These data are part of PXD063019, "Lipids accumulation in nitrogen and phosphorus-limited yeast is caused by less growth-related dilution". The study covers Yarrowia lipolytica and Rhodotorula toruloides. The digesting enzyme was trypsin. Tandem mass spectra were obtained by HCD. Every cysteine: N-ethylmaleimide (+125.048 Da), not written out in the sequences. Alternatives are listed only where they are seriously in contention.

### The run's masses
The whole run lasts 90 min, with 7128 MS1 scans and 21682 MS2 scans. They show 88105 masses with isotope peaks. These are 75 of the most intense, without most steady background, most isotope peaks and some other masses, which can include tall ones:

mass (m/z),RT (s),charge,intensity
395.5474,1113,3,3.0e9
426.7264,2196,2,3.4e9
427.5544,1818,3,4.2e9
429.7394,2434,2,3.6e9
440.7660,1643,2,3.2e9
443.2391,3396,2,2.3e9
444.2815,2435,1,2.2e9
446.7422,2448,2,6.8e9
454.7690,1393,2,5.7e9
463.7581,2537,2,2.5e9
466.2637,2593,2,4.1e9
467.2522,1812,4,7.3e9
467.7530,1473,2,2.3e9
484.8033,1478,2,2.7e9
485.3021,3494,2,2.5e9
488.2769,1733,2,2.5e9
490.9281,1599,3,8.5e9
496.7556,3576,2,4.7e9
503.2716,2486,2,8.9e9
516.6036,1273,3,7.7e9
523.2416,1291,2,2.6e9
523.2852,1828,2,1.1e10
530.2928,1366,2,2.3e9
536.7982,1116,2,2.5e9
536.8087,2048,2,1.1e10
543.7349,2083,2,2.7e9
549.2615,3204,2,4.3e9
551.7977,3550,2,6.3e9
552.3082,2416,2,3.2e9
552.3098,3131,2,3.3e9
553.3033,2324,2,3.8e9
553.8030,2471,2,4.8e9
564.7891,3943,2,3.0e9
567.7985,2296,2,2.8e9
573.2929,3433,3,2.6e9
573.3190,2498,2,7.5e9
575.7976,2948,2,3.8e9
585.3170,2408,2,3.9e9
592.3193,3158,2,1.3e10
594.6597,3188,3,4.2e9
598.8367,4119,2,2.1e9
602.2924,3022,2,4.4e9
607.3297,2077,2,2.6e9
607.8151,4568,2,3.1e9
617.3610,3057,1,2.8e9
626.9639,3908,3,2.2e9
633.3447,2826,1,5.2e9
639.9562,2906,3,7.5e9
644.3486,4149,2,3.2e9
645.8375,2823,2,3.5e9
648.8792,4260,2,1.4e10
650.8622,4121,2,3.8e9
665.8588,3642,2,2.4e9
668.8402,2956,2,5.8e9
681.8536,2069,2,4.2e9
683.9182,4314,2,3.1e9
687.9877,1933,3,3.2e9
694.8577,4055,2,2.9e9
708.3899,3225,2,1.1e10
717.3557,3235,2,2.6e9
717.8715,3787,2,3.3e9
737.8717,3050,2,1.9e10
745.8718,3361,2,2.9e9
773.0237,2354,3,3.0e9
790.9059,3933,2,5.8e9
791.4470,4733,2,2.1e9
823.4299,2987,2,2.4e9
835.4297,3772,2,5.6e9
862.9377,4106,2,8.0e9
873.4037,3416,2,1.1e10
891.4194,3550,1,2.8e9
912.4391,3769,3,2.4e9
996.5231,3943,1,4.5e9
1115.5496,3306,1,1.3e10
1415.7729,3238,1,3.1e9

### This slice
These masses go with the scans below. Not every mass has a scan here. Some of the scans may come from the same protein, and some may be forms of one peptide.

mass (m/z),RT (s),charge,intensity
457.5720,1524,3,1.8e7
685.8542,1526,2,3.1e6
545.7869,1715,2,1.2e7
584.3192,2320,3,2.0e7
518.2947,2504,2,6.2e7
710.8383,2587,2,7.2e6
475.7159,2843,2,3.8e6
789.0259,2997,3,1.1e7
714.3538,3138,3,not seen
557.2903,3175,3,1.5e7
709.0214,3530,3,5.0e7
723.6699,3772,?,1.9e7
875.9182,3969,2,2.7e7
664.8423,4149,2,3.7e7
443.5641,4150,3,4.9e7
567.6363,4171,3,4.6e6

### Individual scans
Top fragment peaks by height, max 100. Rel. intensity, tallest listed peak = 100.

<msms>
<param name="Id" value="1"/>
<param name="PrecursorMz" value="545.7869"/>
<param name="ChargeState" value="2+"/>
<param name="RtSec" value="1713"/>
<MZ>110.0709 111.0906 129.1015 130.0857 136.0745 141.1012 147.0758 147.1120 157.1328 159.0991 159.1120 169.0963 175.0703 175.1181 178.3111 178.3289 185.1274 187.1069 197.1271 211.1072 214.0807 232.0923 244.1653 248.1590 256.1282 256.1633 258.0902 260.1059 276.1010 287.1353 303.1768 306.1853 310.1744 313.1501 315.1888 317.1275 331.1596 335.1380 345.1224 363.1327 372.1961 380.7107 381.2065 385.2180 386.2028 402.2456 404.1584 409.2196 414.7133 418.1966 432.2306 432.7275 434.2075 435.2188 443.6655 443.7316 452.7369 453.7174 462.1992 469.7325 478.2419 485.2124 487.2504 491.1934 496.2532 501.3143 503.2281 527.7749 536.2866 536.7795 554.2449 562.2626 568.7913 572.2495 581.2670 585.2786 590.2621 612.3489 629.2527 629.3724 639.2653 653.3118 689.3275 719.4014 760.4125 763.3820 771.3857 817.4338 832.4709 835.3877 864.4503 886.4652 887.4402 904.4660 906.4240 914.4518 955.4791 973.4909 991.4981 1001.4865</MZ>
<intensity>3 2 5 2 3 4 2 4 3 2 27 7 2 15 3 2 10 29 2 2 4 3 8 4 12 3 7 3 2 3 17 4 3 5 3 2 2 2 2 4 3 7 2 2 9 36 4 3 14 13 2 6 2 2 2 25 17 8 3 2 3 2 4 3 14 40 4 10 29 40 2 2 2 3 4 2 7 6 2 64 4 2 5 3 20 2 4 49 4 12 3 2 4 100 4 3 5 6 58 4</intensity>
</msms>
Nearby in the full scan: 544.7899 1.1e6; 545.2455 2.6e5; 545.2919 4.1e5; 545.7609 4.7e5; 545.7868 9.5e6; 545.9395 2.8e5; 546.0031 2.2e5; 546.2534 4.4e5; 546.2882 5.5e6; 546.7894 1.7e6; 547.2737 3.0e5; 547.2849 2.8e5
Best candidate: VSSGMQVVQR
Reliability: 99%
Source protein: Peptidyl-prolyl cis-trans isomerase (FGENESH: predicted gene_7.382, A0A0K3CLQ2)
Peak annotations: 175.12 [y1] | 303.18 [y2] | 402.25 [y3] | 501.31 [y4] | 629.37 [y5] | 315.19 [y5^2+] | 760.41 [y6] | 380.71 [y6^2+] | 817.43 [y7] | 409.22 [y7^2+] | 904.47 [y8] | 452.74 [y8^2+] | 991.50 [y9] | 496.25 [y9^2+] | 187.11 [b2] | 331.16 [b4] | 462.20 [b5] | 590.26 [b6] | 689.33 [b7] | 385.22 [y3-NH3] | 612.35 [y5-NH3] | 372.20 [y6-NH3^2+] | 887.44 [y8-NH3] | 443.73 [y8-H2O^2+] | 973.49 [y9-H2O] | 487.25 [y9-H2O^2+] | 169.10 [b2-H2O] | 256.13 [b3-H2O] | 313.15 [b4-H2O] | 572.25 [b6-H2O] | 159.11 [a2] | 434.21 [a5] | 562.26 [a6] | 536.78 [precursor-H2O^2+] | 147.08 [internal SS-CO] | 175.07 [internal SS] | 214.08 [internal SSG-H2O] | 232.09 [internal SSG] | 258.09 [internal SGM-H2O] | 260.11 [internal MQ] | 276.10 [internal SGM] | 317.13 [internal GMQ] | 363.13 [internal SSGM] | 404.16 [internal SGMQ]

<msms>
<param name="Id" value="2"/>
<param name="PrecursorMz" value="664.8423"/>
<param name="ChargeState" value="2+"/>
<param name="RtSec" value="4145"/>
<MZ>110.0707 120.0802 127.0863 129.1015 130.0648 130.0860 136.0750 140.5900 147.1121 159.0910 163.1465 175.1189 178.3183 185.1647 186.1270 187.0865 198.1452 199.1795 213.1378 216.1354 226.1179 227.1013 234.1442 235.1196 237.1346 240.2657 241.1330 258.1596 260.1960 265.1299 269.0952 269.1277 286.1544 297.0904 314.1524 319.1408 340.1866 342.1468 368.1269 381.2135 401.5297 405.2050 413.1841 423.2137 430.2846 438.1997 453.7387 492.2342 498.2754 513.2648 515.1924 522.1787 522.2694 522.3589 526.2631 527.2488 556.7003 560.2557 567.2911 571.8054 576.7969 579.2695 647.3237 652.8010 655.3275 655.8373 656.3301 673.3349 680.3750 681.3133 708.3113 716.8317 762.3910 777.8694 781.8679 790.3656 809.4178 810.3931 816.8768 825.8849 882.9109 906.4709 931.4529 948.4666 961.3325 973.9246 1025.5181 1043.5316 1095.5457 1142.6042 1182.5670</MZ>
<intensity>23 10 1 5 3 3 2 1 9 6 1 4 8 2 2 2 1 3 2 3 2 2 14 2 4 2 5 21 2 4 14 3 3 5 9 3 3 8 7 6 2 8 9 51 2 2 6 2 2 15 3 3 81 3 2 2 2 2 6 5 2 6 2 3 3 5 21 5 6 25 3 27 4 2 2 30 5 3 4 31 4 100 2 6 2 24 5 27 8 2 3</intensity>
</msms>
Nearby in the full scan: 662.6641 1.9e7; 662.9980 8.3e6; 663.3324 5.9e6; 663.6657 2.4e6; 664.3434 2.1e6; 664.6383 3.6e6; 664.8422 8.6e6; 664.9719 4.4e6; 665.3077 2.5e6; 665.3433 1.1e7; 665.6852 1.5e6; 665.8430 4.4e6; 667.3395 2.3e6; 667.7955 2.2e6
Best candidate: WVHPELWFSK
Reliability: 99%
Source protein: Glycosyl transferase (FGENESH: predicted gene_5.516, A0A0K3CF00)
Peak annotations: 147.11 [y1] | 234.14 [y2] | 381.21 [y3] | 567.29 [y4] | 680.38 [y5] | 809.42 [y6] | 906.47 [y7] | 453.74 [y7^2+] | 1043.53 [y8] | 522.27 [y8^2+] | 1142.60 [y9] | 571.81 [y9^2+] | 286.15 [b2] | 423.21 [b3] | 762.39 [b6] | 948.47 [b7] | 1095.55 [b8] | 1182.57 [b9] | 129.10 [y1-H2O] | 130.09 [y1-NH3] | 216.14 [y2-H2O] | 1025.52 [y8-H2O] | 513.26 [y8-H2O^2+] | 405.21 [b3-H2O] | 258.16 [a2] | 655.84 [precursor-H2O^2+] | 656.33 [precursor-NH3^2+] | 227.10 [internal PE] | 235.12 [internal HP] | 237.13 [internal VH] | 340.19 [internal PEL] | 526.26 [internal PELW] | 673.33 [internal PELWF] | 110.07 [H immonium] | 120.08 [F immonium] | 159.09 [W immonium]

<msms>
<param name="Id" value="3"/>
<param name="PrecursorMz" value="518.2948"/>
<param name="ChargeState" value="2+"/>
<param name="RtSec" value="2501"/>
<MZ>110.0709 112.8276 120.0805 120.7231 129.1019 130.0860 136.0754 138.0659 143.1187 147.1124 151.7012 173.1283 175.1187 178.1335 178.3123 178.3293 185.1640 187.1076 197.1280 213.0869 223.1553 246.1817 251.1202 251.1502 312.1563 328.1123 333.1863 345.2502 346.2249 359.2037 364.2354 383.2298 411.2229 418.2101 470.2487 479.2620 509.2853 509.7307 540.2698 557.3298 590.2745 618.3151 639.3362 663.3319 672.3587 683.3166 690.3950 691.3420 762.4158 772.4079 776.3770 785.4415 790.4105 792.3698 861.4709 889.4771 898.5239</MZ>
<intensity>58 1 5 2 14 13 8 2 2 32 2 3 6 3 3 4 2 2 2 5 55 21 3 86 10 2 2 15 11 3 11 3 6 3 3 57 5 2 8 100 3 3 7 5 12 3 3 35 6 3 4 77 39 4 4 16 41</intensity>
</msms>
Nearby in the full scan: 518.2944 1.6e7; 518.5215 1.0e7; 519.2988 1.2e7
Best candidate: HLIDPDVVK
Reliability: 99%
Source protein: FGENESH: predicted gene_1.120 protein (FGENESH: predicted gene_1.120, A0A0K3C3V7)
Peak annotations: 147.11 [y1] | 246.18 [y2] | 345.25 [y3] | 557.33 [y5] | 672.36 [y6] | 785.44 [y7] | 898.52 [y8] | 251.15 [b2] | 364.24 [b3] | 479.26 [b4] | 691.34 [b6] | 790.41 [b7] | 889.48 [b8] | 129.10 [y1-H2O] | 130.09 [y1-NH3] | 346.22 [b3-H2O] | 223.16 [a2] | 762.42 [a7] | 509.29 [precursor-H2O^2+] | 213.09 [internal DP] | 312.16 [internal PDV] | 328.11 [internal DPD] | 411.22 [internal PDVV] | 110.07 [H immonium]

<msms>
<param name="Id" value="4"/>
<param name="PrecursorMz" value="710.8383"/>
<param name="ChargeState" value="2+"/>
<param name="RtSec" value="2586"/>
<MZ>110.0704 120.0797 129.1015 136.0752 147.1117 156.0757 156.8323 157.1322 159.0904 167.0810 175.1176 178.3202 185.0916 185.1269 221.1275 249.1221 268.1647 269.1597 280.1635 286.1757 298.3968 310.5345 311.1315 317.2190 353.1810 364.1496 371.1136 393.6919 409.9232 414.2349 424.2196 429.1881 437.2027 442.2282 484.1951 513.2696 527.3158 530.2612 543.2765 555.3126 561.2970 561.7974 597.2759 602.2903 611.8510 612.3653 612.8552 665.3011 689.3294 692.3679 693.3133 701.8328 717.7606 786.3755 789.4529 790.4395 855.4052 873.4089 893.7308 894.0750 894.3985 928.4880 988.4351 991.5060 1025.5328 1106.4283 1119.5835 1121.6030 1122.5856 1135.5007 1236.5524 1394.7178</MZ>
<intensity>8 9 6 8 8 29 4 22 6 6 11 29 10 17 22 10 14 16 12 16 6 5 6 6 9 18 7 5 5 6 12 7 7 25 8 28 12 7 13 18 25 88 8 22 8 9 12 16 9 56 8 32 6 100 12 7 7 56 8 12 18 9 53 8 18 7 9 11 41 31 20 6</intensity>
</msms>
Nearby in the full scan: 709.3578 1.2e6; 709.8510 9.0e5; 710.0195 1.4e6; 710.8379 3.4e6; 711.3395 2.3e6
Best candidate: ALTFDSPSPSNER
Reliability: 99%
Source protein: FGENESH: predicted gene_1.120 protein (FGENESH: predicted gene_1.120, A0A0K3C3V7)
Peak annotations: 175.12 [y1] | 602.29 [y5] | 689.33 [y6] | 786.38 [y7] | 393.69 [y7^2+] | 873.41 [y8] | 437.20 [y8^2+] | 988.44 [y9] | 1135.50 [y10] | 1236.55 [y11] | 185.13 [b2] | 286.18 [b3] | 855.41 [y8-H2O] | 268.16 [b3-H2O] | 530.26 [b5-H2O] | 157.13 [a2] | 701.83 [precursor-H2O^2+] | 364.15 [internal TFD] | 120.08 [F immonium]

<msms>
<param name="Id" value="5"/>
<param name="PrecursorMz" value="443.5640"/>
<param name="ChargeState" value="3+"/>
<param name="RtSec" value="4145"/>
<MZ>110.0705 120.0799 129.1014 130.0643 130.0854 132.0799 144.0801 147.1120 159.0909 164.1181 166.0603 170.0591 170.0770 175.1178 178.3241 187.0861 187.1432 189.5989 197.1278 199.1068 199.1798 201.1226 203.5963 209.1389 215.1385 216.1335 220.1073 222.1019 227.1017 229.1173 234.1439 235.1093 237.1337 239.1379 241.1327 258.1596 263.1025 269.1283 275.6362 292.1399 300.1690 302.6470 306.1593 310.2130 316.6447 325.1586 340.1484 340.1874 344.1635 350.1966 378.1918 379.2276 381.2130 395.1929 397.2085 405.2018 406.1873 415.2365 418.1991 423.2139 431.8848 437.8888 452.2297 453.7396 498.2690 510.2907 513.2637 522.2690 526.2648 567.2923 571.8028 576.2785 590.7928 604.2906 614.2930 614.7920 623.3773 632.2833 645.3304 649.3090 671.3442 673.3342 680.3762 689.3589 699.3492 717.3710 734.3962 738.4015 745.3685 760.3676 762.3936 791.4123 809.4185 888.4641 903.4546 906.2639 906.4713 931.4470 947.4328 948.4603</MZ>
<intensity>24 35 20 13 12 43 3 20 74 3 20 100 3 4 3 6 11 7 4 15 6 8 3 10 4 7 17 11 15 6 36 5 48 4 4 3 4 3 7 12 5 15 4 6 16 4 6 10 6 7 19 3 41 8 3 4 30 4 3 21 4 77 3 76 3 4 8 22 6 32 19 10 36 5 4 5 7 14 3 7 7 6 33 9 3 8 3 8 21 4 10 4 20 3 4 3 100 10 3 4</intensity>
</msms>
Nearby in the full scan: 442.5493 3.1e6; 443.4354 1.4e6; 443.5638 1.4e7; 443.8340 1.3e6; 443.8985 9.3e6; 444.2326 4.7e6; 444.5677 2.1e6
Same neutral mass as scan 2, in a different charge state and at about the same time. Recurring here: scan 2's y3, y4, y5, y6, y7, y7^2+, y8^2+ and y9^2+.
Best candidate: WVHPELWFSK
Reliability: 99%
Source protein: Glycosyl transferase (FGENESH: predicted gene_5.516, A0A0K3CF00)
Peak annotations: 147.11 [y1] | 234.14 [y2] | 381.21 [y3] | 567.29 [y4] | 680.38 [y5] | 809.42 [y6] | 906.47 [y7] | 453.74 [y7^2+] | 522.27 [y8^2+] | 571.80 [y9^2+] | 423.21 [b3] | 649.31 [b5] | 325.16 [b5^2+] | 762.39 [b6] | 129.10 [y1-H2O] | 130.09 [y1-NH3] | 216.13 [y2-H2O] | 275.64 [y4-NH3^2+] | 791.41 [y6-H2O] | 888.46 [y7-H2O] | 513.26 [y8-H2O^2+] | 405.20 [b3-H2O] | 258.16 [a2] | 734.40 [a6] | 437.89 [precursor-NH3^3+] | 199.11 [internal PE-CO] | 209.14 [internal VH-CO] | 227.10 [internal PE] | 235.11 [internal FS] | 237.13 [internal VH] | 300.17 [internal LW] | 340.19 [internal PEL] | 526.26 [internal PELW] | 576.28 [internal ELWF] | 673.33 [internal PELWF] | 760.37 [internal PELWFS] | 110.07 [H immonium] | 120.08 [F immonium] | 159.09 [W immonium]

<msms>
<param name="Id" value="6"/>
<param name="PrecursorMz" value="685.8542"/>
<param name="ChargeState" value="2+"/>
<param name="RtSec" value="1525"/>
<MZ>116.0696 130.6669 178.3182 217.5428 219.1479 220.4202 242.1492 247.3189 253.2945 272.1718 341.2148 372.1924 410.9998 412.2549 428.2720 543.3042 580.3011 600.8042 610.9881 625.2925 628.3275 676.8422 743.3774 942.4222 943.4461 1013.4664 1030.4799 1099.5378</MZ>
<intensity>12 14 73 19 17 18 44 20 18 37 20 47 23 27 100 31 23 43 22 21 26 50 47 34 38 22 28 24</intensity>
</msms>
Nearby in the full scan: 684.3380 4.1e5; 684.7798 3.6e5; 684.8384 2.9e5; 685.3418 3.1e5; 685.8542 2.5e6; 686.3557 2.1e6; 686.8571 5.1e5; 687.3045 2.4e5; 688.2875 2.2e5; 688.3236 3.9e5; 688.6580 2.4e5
Best candidate: LGAVATDAEDRPR
Reliability: 99%
Source protein: Peptidyl-prolyl cis-trans isomerase (FGENESH: predicted gene_7.382, A0A0K3CLQ2)
Peak annotations: 272.17 [y2] | 428.27 [y3] | 543.30 [y4] | 743.38 [y6] | 372.19 [y6^2+] | 1030.48 [y9] | 600.80 [y11^2+] | 242.15 [b3] | 341.21 [b4] | 412.25 [b5] | 628.33 [b7] | 943.45 [b10] | 1099.54 [b11] | 942.42 [y8-NH3] | 1013.47 [y9-NH3] | 676.84 [precursor-H2O^2+]

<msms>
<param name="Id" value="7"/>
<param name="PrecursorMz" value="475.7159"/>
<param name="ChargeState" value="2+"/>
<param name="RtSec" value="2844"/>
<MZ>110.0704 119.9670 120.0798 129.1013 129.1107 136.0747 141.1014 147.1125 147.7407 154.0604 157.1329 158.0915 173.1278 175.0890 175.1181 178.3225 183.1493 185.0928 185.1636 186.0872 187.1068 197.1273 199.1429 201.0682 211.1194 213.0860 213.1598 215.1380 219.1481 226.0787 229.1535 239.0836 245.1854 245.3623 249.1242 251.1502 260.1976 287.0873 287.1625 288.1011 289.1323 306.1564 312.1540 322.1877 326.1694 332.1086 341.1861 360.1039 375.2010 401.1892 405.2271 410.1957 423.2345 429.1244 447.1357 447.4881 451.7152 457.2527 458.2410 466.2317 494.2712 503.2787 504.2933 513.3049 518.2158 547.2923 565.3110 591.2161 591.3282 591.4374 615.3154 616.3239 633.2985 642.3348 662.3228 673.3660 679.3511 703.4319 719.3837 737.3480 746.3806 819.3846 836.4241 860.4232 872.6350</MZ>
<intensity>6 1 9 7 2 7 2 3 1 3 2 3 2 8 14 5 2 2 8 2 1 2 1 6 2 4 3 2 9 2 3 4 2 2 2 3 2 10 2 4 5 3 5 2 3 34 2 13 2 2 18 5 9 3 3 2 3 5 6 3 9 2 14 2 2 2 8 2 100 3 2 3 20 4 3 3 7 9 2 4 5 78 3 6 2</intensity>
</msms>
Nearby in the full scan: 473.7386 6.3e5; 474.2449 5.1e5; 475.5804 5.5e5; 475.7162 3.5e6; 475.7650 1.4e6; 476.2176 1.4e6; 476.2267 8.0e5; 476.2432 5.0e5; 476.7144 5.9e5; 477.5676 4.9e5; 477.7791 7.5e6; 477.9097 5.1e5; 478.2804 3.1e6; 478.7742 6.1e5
Best candidate: MCSVVMR
Reliability: 99%
Source protein: Small COPII coat GTPase SAR1 (Rt10032_c09g3971, A0A511KKG3)
Peak annotations: 175.12 [y1] | 306.16 [y2] | 405.23 [y3] | 504.29 [y4] | 591.33 [y5] | 819.38 [y6] | 410.20 [y6^2+] | 360.10 [b2] | 447.14 [b3] | 158.09 [y1-NH3] | 289.13 [y2-NH3] | 287.16 [y5-H2O^2+] | 401.19 [y6-H2O^2+] | 429.12 [b3-H2O] | 332.11 [a2] | 187.11 [internal SV] | 199.14 [internal VV]

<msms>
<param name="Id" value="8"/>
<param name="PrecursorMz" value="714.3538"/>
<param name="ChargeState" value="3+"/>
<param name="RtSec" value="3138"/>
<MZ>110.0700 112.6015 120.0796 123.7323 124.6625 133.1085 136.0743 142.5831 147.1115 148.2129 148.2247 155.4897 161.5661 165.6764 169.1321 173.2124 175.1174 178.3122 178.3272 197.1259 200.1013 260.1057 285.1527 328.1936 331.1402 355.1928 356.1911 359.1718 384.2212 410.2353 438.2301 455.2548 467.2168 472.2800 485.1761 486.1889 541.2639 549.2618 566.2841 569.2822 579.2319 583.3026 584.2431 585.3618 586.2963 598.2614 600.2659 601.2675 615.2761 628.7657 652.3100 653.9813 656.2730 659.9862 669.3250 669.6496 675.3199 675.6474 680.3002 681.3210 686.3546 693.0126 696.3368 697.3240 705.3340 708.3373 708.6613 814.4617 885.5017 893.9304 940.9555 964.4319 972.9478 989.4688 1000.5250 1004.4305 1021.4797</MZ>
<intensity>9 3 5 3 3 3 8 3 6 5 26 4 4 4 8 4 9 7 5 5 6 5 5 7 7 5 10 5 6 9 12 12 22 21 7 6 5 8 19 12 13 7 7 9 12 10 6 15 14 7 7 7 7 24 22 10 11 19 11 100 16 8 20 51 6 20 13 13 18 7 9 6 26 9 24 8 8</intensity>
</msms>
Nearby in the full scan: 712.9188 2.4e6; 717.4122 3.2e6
Best candidate: VPGTGMM[+15.9949]VTNHDATQLPSLR
Reliability: 50%
Competing matches: VPGTGM[+15.9949]MVTNHDATQLPSLR [40%]
Source protein: BY PROTMAP: gi|647394435|emb|CDR35664.1| RHTO0S01e04368g1_1 [Rhodosporidium toruloides] (FGENESH: predicted gene_10.164, A0A0K3CQJ6)
Peak annotations (first sequence): 175.12 [y1] | 472.28 [y4] | 585.36 [y5] | 814.46 [y7] | 885.50 [y8] | 1000.53 [y9] | 893.93 [y16^2+] | 972.95 [y18^2+] | 1021.48 [y19^2+] | 681.32 [y19^3+] | 197.13 [b2] | 355.19 [b4] | 1004.43 [b10] | 628.77 [b12^2+] | 455.25 [y4-NH3] | 940.96 [y18-CH4SO^2+] | 964.43 [y18-NH3^2+] | 169.13 [a2] | 693.01 [precursor-CH4SO^3+] | 708.34 [precursor-H2O^3+] | 708.66 [precursor-NH3^3+] | 110.07 [H immonium]

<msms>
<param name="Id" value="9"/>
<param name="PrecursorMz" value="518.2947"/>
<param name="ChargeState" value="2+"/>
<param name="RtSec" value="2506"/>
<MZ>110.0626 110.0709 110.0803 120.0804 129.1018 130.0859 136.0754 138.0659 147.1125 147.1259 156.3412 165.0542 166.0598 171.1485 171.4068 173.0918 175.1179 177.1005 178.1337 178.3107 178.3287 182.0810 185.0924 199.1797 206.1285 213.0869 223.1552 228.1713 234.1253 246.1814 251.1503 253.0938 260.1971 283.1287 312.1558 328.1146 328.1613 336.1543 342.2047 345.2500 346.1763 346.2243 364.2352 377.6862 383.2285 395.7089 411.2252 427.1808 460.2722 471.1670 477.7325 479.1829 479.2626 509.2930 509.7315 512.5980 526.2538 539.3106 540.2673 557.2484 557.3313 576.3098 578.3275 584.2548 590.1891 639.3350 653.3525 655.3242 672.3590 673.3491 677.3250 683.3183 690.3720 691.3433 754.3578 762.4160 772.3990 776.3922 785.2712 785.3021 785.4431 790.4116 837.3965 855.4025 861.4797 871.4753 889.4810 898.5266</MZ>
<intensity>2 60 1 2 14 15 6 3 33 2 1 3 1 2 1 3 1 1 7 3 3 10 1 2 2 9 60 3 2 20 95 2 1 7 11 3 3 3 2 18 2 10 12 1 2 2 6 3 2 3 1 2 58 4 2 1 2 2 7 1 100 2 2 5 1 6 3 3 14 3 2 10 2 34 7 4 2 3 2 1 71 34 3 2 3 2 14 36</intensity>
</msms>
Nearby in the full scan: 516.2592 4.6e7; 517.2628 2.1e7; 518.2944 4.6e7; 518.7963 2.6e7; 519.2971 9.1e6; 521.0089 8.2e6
The same precursor as scan 3 and at about the same time. The peaks in common include scan 3's b8, y1, y2, y3, y5, y6, y7 and y8.
Best candidate: HLIDPDVVK
Reliability: 99%
Source protein: FGENESH: predicted gene_1.120 protein (FGENESH: predicted gene_1.120, A0A0K3C3V7)
Peak annotations: 147.11 [y1] | 246.18 [y2] | 345.25 [y3] | 557.33 [y5] | 672.36 [y6] | 785.44 [y7] | 898.53 [y8] | 251.15 [b2] | 364.24 [b3] | 479.26 [b4] | 576.31 [b5] | 691.34 [b6] | 346.18 [b6^2+] | 790.41 [b7] | 395.71 [b7^2+] | 889.48 [b8] | 129.10 [y1-H2O] | 130.09 [y1-NH3] | 228.17 [y2-H2O] | 346.22 [b3-H2O] | 772.40 [b7-H2O] | 871.48 [b8-H2O] | 223.16 [a2] | 762.42 [a7] | 861.48 [a8] | 509.29 [precursor-H2O^2+] | 185.09 [internal DP-CO] | 213.09 [internal DP] | 312.16 [internal PDV] | 328.11 [internal DPD] | 342.20 [internal LID] | 411.23 [internal PDVV] | 427.18 [internal DPDV] | 110.07 [H immonium]

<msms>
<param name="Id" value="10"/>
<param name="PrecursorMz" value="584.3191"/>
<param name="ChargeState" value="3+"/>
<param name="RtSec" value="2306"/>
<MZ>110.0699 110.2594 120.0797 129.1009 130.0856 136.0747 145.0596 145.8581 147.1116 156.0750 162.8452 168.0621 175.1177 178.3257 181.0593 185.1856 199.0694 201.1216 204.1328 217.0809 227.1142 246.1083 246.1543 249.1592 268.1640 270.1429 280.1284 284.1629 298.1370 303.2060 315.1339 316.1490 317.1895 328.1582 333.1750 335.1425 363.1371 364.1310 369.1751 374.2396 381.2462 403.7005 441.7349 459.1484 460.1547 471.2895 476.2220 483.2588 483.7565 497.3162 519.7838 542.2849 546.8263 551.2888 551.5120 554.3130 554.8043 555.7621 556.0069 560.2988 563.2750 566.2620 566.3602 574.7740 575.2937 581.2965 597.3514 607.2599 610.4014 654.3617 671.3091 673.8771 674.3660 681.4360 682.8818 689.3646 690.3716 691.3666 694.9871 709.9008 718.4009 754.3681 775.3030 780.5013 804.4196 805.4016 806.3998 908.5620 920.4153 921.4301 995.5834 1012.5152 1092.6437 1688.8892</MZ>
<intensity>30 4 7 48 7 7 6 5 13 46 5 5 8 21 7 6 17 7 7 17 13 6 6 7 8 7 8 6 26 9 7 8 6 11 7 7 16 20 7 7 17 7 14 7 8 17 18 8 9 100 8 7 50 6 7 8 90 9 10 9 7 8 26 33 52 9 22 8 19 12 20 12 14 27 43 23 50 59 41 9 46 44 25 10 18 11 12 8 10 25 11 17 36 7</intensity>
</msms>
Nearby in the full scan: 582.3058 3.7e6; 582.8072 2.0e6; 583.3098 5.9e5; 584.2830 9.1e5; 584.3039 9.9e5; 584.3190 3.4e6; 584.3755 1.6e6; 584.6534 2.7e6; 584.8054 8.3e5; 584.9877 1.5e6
Best candidate: ESVAGNTPSGAVALPPRK
Reliability: 99%
Source protein: a variant or close relative of FGENESH: predicted gene_1.120 protein (FGENESH: predicted gene_1.120, A0A0K3C3V7)
Peak annotations: 147.11 [y1] | 497.32 [y4] | 249.16 [y4^2+] | 610.40 [y5] | 681.44 [y6] | 780.50 [y7] | 908.56 [y9] | 995.58 [y10] | 1092.64 [y11] | 546.83 [y11^2+] | 597.35 [y12^2+] | 682.88 [y14^2+] | 718.40 [y15^2+] | 217.08 [b2] | 316.15 [b3] | 129.10 [y1-H2O] | 130.09 [y1-NH3] | 673.88 [y14-H2O^2+] | 674.37 [y14-NH3^2+] | 199.07 [b2-H2O] | 298.14 [b3-H2O] | 369.18 [b4-H2O] | 381.25 [internal VALP]

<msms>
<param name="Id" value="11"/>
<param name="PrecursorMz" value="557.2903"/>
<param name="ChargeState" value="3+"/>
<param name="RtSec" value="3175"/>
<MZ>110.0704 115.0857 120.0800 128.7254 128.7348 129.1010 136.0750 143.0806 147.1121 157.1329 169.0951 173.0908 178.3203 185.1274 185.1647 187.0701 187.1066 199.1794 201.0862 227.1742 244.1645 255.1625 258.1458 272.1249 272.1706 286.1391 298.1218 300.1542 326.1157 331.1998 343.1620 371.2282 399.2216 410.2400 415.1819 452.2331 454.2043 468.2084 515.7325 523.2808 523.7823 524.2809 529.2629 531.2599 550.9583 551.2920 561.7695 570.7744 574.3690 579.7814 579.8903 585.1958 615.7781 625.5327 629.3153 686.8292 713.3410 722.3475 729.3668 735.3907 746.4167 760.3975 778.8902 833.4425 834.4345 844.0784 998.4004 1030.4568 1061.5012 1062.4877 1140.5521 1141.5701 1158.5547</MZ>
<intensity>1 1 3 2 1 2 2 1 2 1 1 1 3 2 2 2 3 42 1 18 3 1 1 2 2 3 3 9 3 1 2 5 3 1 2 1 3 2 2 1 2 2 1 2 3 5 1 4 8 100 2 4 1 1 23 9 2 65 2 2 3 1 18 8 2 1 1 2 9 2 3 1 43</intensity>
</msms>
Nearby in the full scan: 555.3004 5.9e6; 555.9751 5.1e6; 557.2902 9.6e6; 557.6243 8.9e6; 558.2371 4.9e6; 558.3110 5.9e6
Best candidate: ILADVPCSGDGTLRK
Reliability: 99%
Source protein: BY PROTMAP: gi|647394435|emb|CDR35664.1| RHTO0S01e04368g1_1 [Rhodosporidium toruloides] (FGENESH: predicted gene_10.164, A0A0K3CQJ6)
Peak annotations: 147.11 [y1] | 574.37 [y5] | 746.42 [y7] | 833.44 [y8] | 1061.50 [y9] | 531.26 [y9^2+] | 1158.55 [y10] | 579.78 [y10^2+] | 629.32 [y11^2+] | 686.83 [y12^2+] | 722.35 [y13^2+] | 778.89 [y14^2+] | 227.17 [b2] | 129.10 [y1-H2O] | 1140.55 [y10-H2O] | 570.77 [y10-H2O^2+] | 713.34 [y13-H2O^2+] | 199.18 [a2] | 551.29 [precursor-H2O^3+] | 157.13 [internal LA-CO] | 185.13 [internal LA] | 187.07 [internal AD] | 286.14 [internal ADV] | 298.12 [internal PC-CO] | 300.15 [internal LAD] | 326.12 [internal PC] | 399.22 [internal LADV] | 585.20 [internal PCSGD]

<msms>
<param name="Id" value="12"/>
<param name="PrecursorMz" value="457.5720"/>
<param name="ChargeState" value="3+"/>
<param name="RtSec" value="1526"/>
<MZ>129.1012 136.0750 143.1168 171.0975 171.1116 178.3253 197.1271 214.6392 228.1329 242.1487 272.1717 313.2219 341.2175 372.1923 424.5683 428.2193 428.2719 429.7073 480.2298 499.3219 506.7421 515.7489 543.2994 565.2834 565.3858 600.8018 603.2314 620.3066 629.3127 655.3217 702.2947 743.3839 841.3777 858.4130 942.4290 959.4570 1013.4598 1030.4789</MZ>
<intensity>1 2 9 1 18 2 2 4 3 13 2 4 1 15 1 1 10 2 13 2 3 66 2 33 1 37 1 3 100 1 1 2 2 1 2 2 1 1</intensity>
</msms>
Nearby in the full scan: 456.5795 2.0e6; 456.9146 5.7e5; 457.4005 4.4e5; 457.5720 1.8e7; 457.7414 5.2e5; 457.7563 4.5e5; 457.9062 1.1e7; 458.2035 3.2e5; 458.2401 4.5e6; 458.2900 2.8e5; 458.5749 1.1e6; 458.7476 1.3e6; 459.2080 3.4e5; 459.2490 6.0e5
Same neutral mass as scan 6, at another charge and at about the same time. Shared peaks include scan 6's b4, y2, y3, y4, y6, y6^2+, y9 and y11^2+.
Best candidate: LGAVATDAEDRPR
Reliability: 99%
Source protein: Peptidyl-prolyl cis-trans isomerase (FGENESH: predicted gene_7.382, A0A0K3CLQ2)
Peak annotations: 272.17 [y2] | 428.27 [y3] | 214.64 [y3^2+] | 543.30 [y4] | 743.38 [y6] | 372.19 [y6^2+] | 858.41 [y7] | 429.71 [y7^2+] | 959.46 [y8] | 480.23 [y8^2+] | 1030.48 [y9] | 515.75 [y9^2+] | 565.28 [y10^2+] | 600.80 [y11^2+] | 629.31 [y12^2+] | 171.11 [b2] | 242.15 [b3] | 341.22 [b4] | 655.32 [y5-NH3] | 841.38 [y7-NH3] | 942.43 [y8-NH3] | 1013.46 [y9-NH3] | 506.74 [y9-H2O^2+] | 620.31 [y12-H2O^2+] | 143.12 [a2] | 313.22 [a4] | 228.13 [internal GAV]

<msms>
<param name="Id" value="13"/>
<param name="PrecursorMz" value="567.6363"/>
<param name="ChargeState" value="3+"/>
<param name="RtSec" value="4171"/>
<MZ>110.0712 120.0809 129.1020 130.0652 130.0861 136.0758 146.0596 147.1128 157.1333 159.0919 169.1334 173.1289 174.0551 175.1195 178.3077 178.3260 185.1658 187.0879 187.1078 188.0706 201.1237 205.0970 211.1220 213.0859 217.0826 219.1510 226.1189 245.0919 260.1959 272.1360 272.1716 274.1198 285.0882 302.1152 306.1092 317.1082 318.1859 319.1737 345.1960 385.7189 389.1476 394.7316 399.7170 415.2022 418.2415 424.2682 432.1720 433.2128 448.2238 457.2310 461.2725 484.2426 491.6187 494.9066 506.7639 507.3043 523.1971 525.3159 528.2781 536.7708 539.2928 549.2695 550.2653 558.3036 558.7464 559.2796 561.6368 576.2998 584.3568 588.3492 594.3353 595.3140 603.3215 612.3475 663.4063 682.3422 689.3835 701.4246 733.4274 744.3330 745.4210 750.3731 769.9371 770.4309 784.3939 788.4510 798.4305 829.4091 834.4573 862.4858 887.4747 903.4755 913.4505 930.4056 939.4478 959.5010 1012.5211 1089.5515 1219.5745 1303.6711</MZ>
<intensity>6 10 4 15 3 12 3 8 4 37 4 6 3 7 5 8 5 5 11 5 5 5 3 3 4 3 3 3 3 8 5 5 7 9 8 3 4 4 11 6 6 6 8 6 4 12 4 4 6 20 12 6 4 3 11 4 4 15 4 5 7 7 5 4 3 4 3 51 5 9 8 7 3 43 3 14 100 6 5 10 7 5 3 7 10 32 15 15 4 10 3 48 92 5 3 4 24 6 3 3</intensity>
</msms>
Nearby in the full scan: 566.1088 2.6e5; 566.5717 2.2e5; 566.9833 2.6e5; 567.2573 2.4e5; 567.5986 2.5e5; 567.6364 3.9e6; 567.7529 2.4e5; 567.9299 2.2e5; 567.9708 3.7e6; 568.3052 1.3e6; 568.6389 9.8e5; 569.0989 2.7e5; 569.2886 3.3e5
Best candidate: RPGLTSWDVLDNSLK
Reliability: 99%
Source protein: BY PROTMAP: gi|647394435|emb|CDR35664.1| RHTO0S01e04368g1_1 [Rhodosporidium toruloides] (FGENESH: predicted gene_10.164, A0A0K3CQJ6)
Peak annotations: 147.11 [y1] | 260.20 [y2] | 461.27 [y4] | 576.30 [y5] | 689.38 [y6] | 345.20 [y6^2+] | 788.45 [y7] | 394.73 [y7^2+] | 903.48 [y8] | 1089.55 [y9] | 424.27 [b4] | 525.32 [b5] | 612.35 [b6] | 798.43 [b7] | 399.72 [b7^2+] | 913.45 [b8] | 457.23 [b8^2+] | 1012.52 [b9] | 506.76 [b9^2+] | 129.10 [y1-H2O] | 130.09 [y1-NH3] | 559.28 [y5-NH3] | 536.77 [y9-NH3^2+] | 507.30 [b5-H2O] | 594.34 [b6-H2O] | 595.31 [b6-NH3] | 448.22 [b8-H2O^2+] | 770.43 [a7] | 561.64 [precursor-H2O^3+] | 173.13 [internal SL-CO] | 201.12 [internal SL] | 274.12 [internal SW] | 302.12 [internal WD] | 317.11 [internal DNS] | 389.15 [internal SWD] | 159.09 [W immonium]

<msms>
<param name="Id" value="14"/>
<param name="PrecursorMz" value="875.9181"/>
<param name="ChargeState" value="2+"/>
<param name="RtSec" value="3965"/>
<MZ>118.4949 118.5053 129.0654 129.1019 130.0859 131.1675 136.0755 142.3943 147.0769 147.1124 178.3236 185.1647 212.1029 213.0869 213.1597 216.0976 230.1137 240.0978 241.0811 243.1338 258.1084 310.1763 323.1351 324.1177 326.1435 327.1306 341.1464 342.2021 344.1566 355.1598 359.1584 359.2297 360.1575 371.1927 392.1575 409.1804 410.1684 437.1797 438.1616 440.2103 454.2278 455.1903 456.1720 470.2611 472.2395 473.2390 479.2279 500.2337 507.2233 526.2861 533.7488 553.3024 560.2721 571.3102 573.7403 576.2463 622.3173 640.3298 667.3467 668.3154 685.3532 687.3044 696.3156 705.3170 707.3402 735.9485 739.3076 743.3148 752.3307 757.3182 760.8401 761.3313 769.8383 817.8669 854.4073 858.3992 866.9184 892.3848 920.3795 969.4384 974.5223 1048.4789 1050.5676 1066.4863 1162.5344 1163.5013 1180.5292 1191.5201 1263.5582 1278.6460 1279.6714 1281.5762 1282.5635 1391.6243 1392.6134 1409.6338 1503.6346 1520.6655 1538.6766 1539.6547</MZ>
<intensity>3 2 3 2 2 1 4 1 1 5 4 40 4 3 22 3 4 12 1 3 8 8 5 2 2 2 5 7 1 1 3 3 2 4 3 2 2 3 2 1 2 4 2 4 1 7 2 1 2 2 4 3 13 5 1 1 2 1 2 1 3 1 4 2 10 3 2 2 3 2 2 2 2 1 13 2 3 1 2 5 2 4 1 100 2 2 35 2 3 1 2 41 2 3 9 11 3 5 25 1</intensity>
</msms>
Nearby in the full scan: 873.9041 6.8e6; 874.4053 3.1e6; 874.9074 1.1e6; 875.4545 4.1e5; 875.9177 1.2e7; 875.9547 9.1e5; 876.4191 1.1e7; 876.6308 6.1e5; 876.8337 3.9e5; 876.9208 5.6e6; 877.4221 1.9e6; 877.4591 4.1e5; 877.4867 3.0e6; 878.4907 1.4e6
Best candidate: VIEQTNPDFFSYYK
Reliability: 99%
Source protein: BY PROTMAP: gi|647394435|emb|CDR35664.1| RHTO0S01e04368g1_1 [Rhodosporidium toruloides] (FGENESH: predicted gene_10.164, A0A0K3CQJ6)
Peak annotations: 147.11 [y1] | 310.18 [y2] | 473.24 [y3] | 560.27 [y4] | 707.34 [y5] | 854.41 [y6] | 969.44 [y7] | 1066.49 [y8] | 533.75 [y8^2+] | 1180.53 [y9] | 1281.58 [y10] | 1409.63 [y11] | 705.32 [y11^2+] | 1538.68 [y12] | 769.84 [y12^2+] | 213.16 [b2] | 342.20 [b3] | 470.26 [b4] | 571.31 [b5] | 685.35 [b6] | 129.10 [y1-H2O] | 130.09 [y1-NH3] | 1048.48 [y8-H2O] | 1163.50 [y9-NH3] | 1263.56 [y10-H2O] | 1391.62 [y11-H2O] | 1392.61 [y11-NH3] | 696.32 [y11-H2O^2+] | 1520.67 [y12-H2O] | 760.84 [y12-H2O^2+] | 761.33 [y12-NH3^2+] | 817.87 [y13-NH3^2+] | 553.30 [b5-H2O] | 667.35 [b6-H2O] | 185.16 [a2] | 866.92 [precursor-H2O^2+] | 212.10 [internal NP] | 213.09 [internal PD] | 216.10 [internal TN] | 230.11 [internal QT] | 240.10 [internal EQ-H2O] | 243.13 [internal IE] | 258.11 [internal EQ] | 326.14 [internal QTN-H2O] | 327.13 [internal NPD] | 341.15 [internal EQT-H2O] | 344.16 [internal QTN] | 359.16 [internal EQT] | 360.16 [internal PDF] | 371.19 [internal IEQ] | 410.17 [internal DFF] | 472.24 [internal IEQT] | 507.22 [internal PDFF] | 757.32 [internal PDFFSY] | 136.08 [Y immonium]

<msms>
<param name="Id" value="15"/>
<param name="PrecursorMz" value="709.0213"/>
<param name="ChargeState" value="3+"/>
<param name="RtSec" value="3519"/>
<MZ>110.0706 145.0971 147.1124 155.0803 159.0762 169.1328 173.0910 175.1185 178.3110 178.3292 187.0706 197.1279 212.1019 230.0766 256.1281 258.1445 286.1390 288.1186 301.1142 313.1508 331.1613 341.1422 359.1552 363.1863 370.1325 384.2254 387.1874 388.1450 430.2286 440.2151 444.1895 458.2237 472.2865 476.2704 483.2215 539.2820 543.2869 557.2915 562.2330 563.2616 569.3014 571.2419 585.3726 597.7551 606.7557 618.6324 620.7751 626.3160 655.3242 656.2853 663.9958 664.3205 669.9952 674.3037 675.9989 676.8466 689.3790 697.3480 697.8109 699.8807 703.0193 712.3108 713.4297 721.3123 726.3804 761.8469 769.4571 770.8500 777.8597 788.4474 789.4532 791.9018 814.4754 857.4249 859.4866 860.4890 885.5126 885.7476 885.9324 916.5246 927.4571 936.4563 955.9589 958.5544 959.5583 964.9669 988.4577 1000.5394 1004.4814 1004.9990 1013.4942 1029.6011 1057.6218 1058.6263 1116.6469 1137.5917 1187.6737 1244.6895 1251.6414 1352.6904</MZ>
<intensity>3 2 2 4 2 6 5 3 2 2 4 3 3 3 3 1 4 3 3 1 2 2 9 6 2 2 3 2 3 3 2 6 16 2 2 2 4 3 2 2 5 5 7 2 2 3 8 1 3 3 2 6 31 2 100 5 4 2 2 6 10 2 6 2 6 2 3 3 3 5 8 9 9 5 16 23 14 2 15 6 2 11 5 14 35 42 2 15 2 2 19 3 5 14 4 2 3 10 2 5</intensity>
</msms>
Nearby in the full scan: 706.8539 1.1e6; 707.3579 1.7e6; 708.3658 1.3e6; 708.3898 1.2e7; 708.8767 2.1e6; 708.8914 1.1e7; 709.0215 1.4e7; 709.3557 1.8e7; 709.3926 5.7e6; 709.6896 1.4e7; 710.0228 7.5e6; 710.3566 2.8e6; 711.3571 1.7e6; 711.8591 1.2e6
Best candidate: VPGTGMMVTNHDATQLPSLR
Reliability: 99%
Source protein: BY PROTMAP: gi|647394435|emb|CDR35664.1| RHTO0S01e04368g1_1 [Rhodosporidium toruloides] (FGENESH: predicted gene_10.164, A0A0K3CQJ6)
Peak annotations: 175.12 [y1] | 472.29 [y4] | 585.37 [y5] | 713.43 [y6] | 814.48 [y7] | 885.51 [y8] | 1000.54 [y9] | 1137.59 [y10] | 569.30 [y10^2+] | 1251.64 [y11] | 1352.69 [y12] | 676.85 [y12^2+] | 726.38 [y13^2+] | 791.90 [y14^2+] | 857.42 [y15^2+] | 885.93 [y16^2+] | 936.46 [y17^2+] | 964.97 [y18^2+] | 1013.49 [y19^2+] | 676.00 [y19^3+] | 197.13 [b2] | 674.30 [b7] | 988.46 [b10] | 563.26 [b11^2+] | 620.78 [b12^2+] | 770.85 [b15^2+] | 927.46 [y17-H2O^2+] | 955.96 [y18-H2O^2+] | 1004.48 [y19-H2O^2+] | 697.81 [b14-H2O^2+] | 761.85 [b15-H2O^2+] | 169.13 [a2] | 703.02 [precursor-H2O^3+] | 256.13 [internal PGT] | 288.12 [internal DAT] | 313.15 [internal PGTG] | 444.19 [internal PGTGM] | 110.07 [H immonium]
Likely co-fragmented peptide: ATGEVVAVNVISEK [z=2] - 147.11 [y1] | 173.09 [b2] | 359.16 [b4] | 363.19 [y3] | 458.22 [b5] | 476.27 [y4] | 557.29 [b6] | 689.38 [y6] | 788.45 [y7] | 859.49 [y8] | 958.55 [y9] | 1057.62 [y10]

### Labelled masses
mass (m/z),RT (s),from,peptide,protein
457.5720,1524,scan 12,LGAVATDAEDRPR,Peptidyl-prolyl cis-trans isomerase (A0A0K3CLQ2)
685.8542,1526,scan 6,LGAVATDAEDRPR,Peptidyl-prolyl cis-trans isomerase (A0A0K3CLQ2)
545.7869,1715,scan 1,VSSGMQVVQR,Peptidyl-prolyl cis-trans isomerase (A0A0K3CLQ2)
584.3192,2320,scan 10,ESVAGNTPSGAVALPPRK,a variant or close relative of FGENESH: predicted gene_1.120 protein (A0A0K3C3V7)
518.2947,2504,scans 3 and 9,HLIDPDVVK,FGENESH: predicted gene_1.120 protein (A0A0K3C3V7)
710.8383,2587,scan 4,ALTFDSPSPSNER,FGENESH: predicted gene_1.120 protein (A0A0K3C3V7)
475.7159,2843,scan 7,MCSVVMR,Small COPII coat GTPase SAR1 (A0A511KKG3)
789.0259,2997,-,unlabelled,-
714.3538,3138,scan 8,VPGTGMM[+15.9949]VTNHDATQLPSLR (site uncertain),BY PROTMAP: gi|647394435|emb|CDR35664.1| RHTO0S01e04368g1_1 [Rhodosporidium toruloides] (A0A0K3CQJ6)
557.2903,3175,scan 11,ILADVPCSGDGTLRK,BY PROTMAP: gi|647394435|emb|CDR35664.1| RHTO0S01e04368g1_1 [Rhodosporidium toruloides] (A0A0K3CQJ6)
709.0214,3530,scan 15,VPGTGMMVTNHDATQLPSLR,BY PROTMAP: gi|647394435|emb|CDR35664.1| RHTO0S01e04368g1_1 [Rhodosporidium toruloides] (A0A0K3CQJ6)
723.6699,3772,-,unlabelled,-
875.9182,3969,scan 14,VIEQTNPDFFSYYK,BY PROTMAP: gi|647394435|emb|CDR35664.1| RHTO0S01e04368g1_1 [Rhodosporidium toruloides] (A0A0K3CQJ6)
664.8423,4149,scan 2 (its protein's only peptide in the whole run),WVHPELWFSK,Glycosyl transferase (A0A0K3CF00) (rests on one peptide)
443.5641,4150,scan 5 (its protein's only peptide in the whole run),WVHPELWFSK,Glycosyl transferase (A0A0K3CF00) (rests on one peptide)
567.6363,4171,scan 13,RPGLTSWDVLDNSLK,BY PROTMAP: gi|647394435|emb|CDR35664.1| RHTO0S01e04368g1_1 [Rhodosporidium toruloides] (A0A0K3CQJ6)

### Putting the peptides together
- Scans 1, 6 and 12: 2 peptides of Peptidyl-prolyl cis-trans isomerase (FGENESH: predicted gene_7.382, A0A0K3CLQ2). These scans cover residues 123-145 of its 158 residues.
- Scans 3, 4, 9 and 10: 3 peptides of FGENESH: predicted gene_1.120 protein (FGENESH: predicted gene_1.120, A0A0K3C3V7) or of its close relatives.
- Scans 8, 11, 13, 14 and 15: 4 peptides of BY PROTMAP: gi|647394435|emb|CDR35664.1| RHTO0S01e04368g1_1 [Rhodosporidium toruloides] (FGENESH: predicted gene_10.164, A0A0K3CQJ6). These scans cover residues 28-41, 227-246, 290-304 and 382-396 of its 839 residues.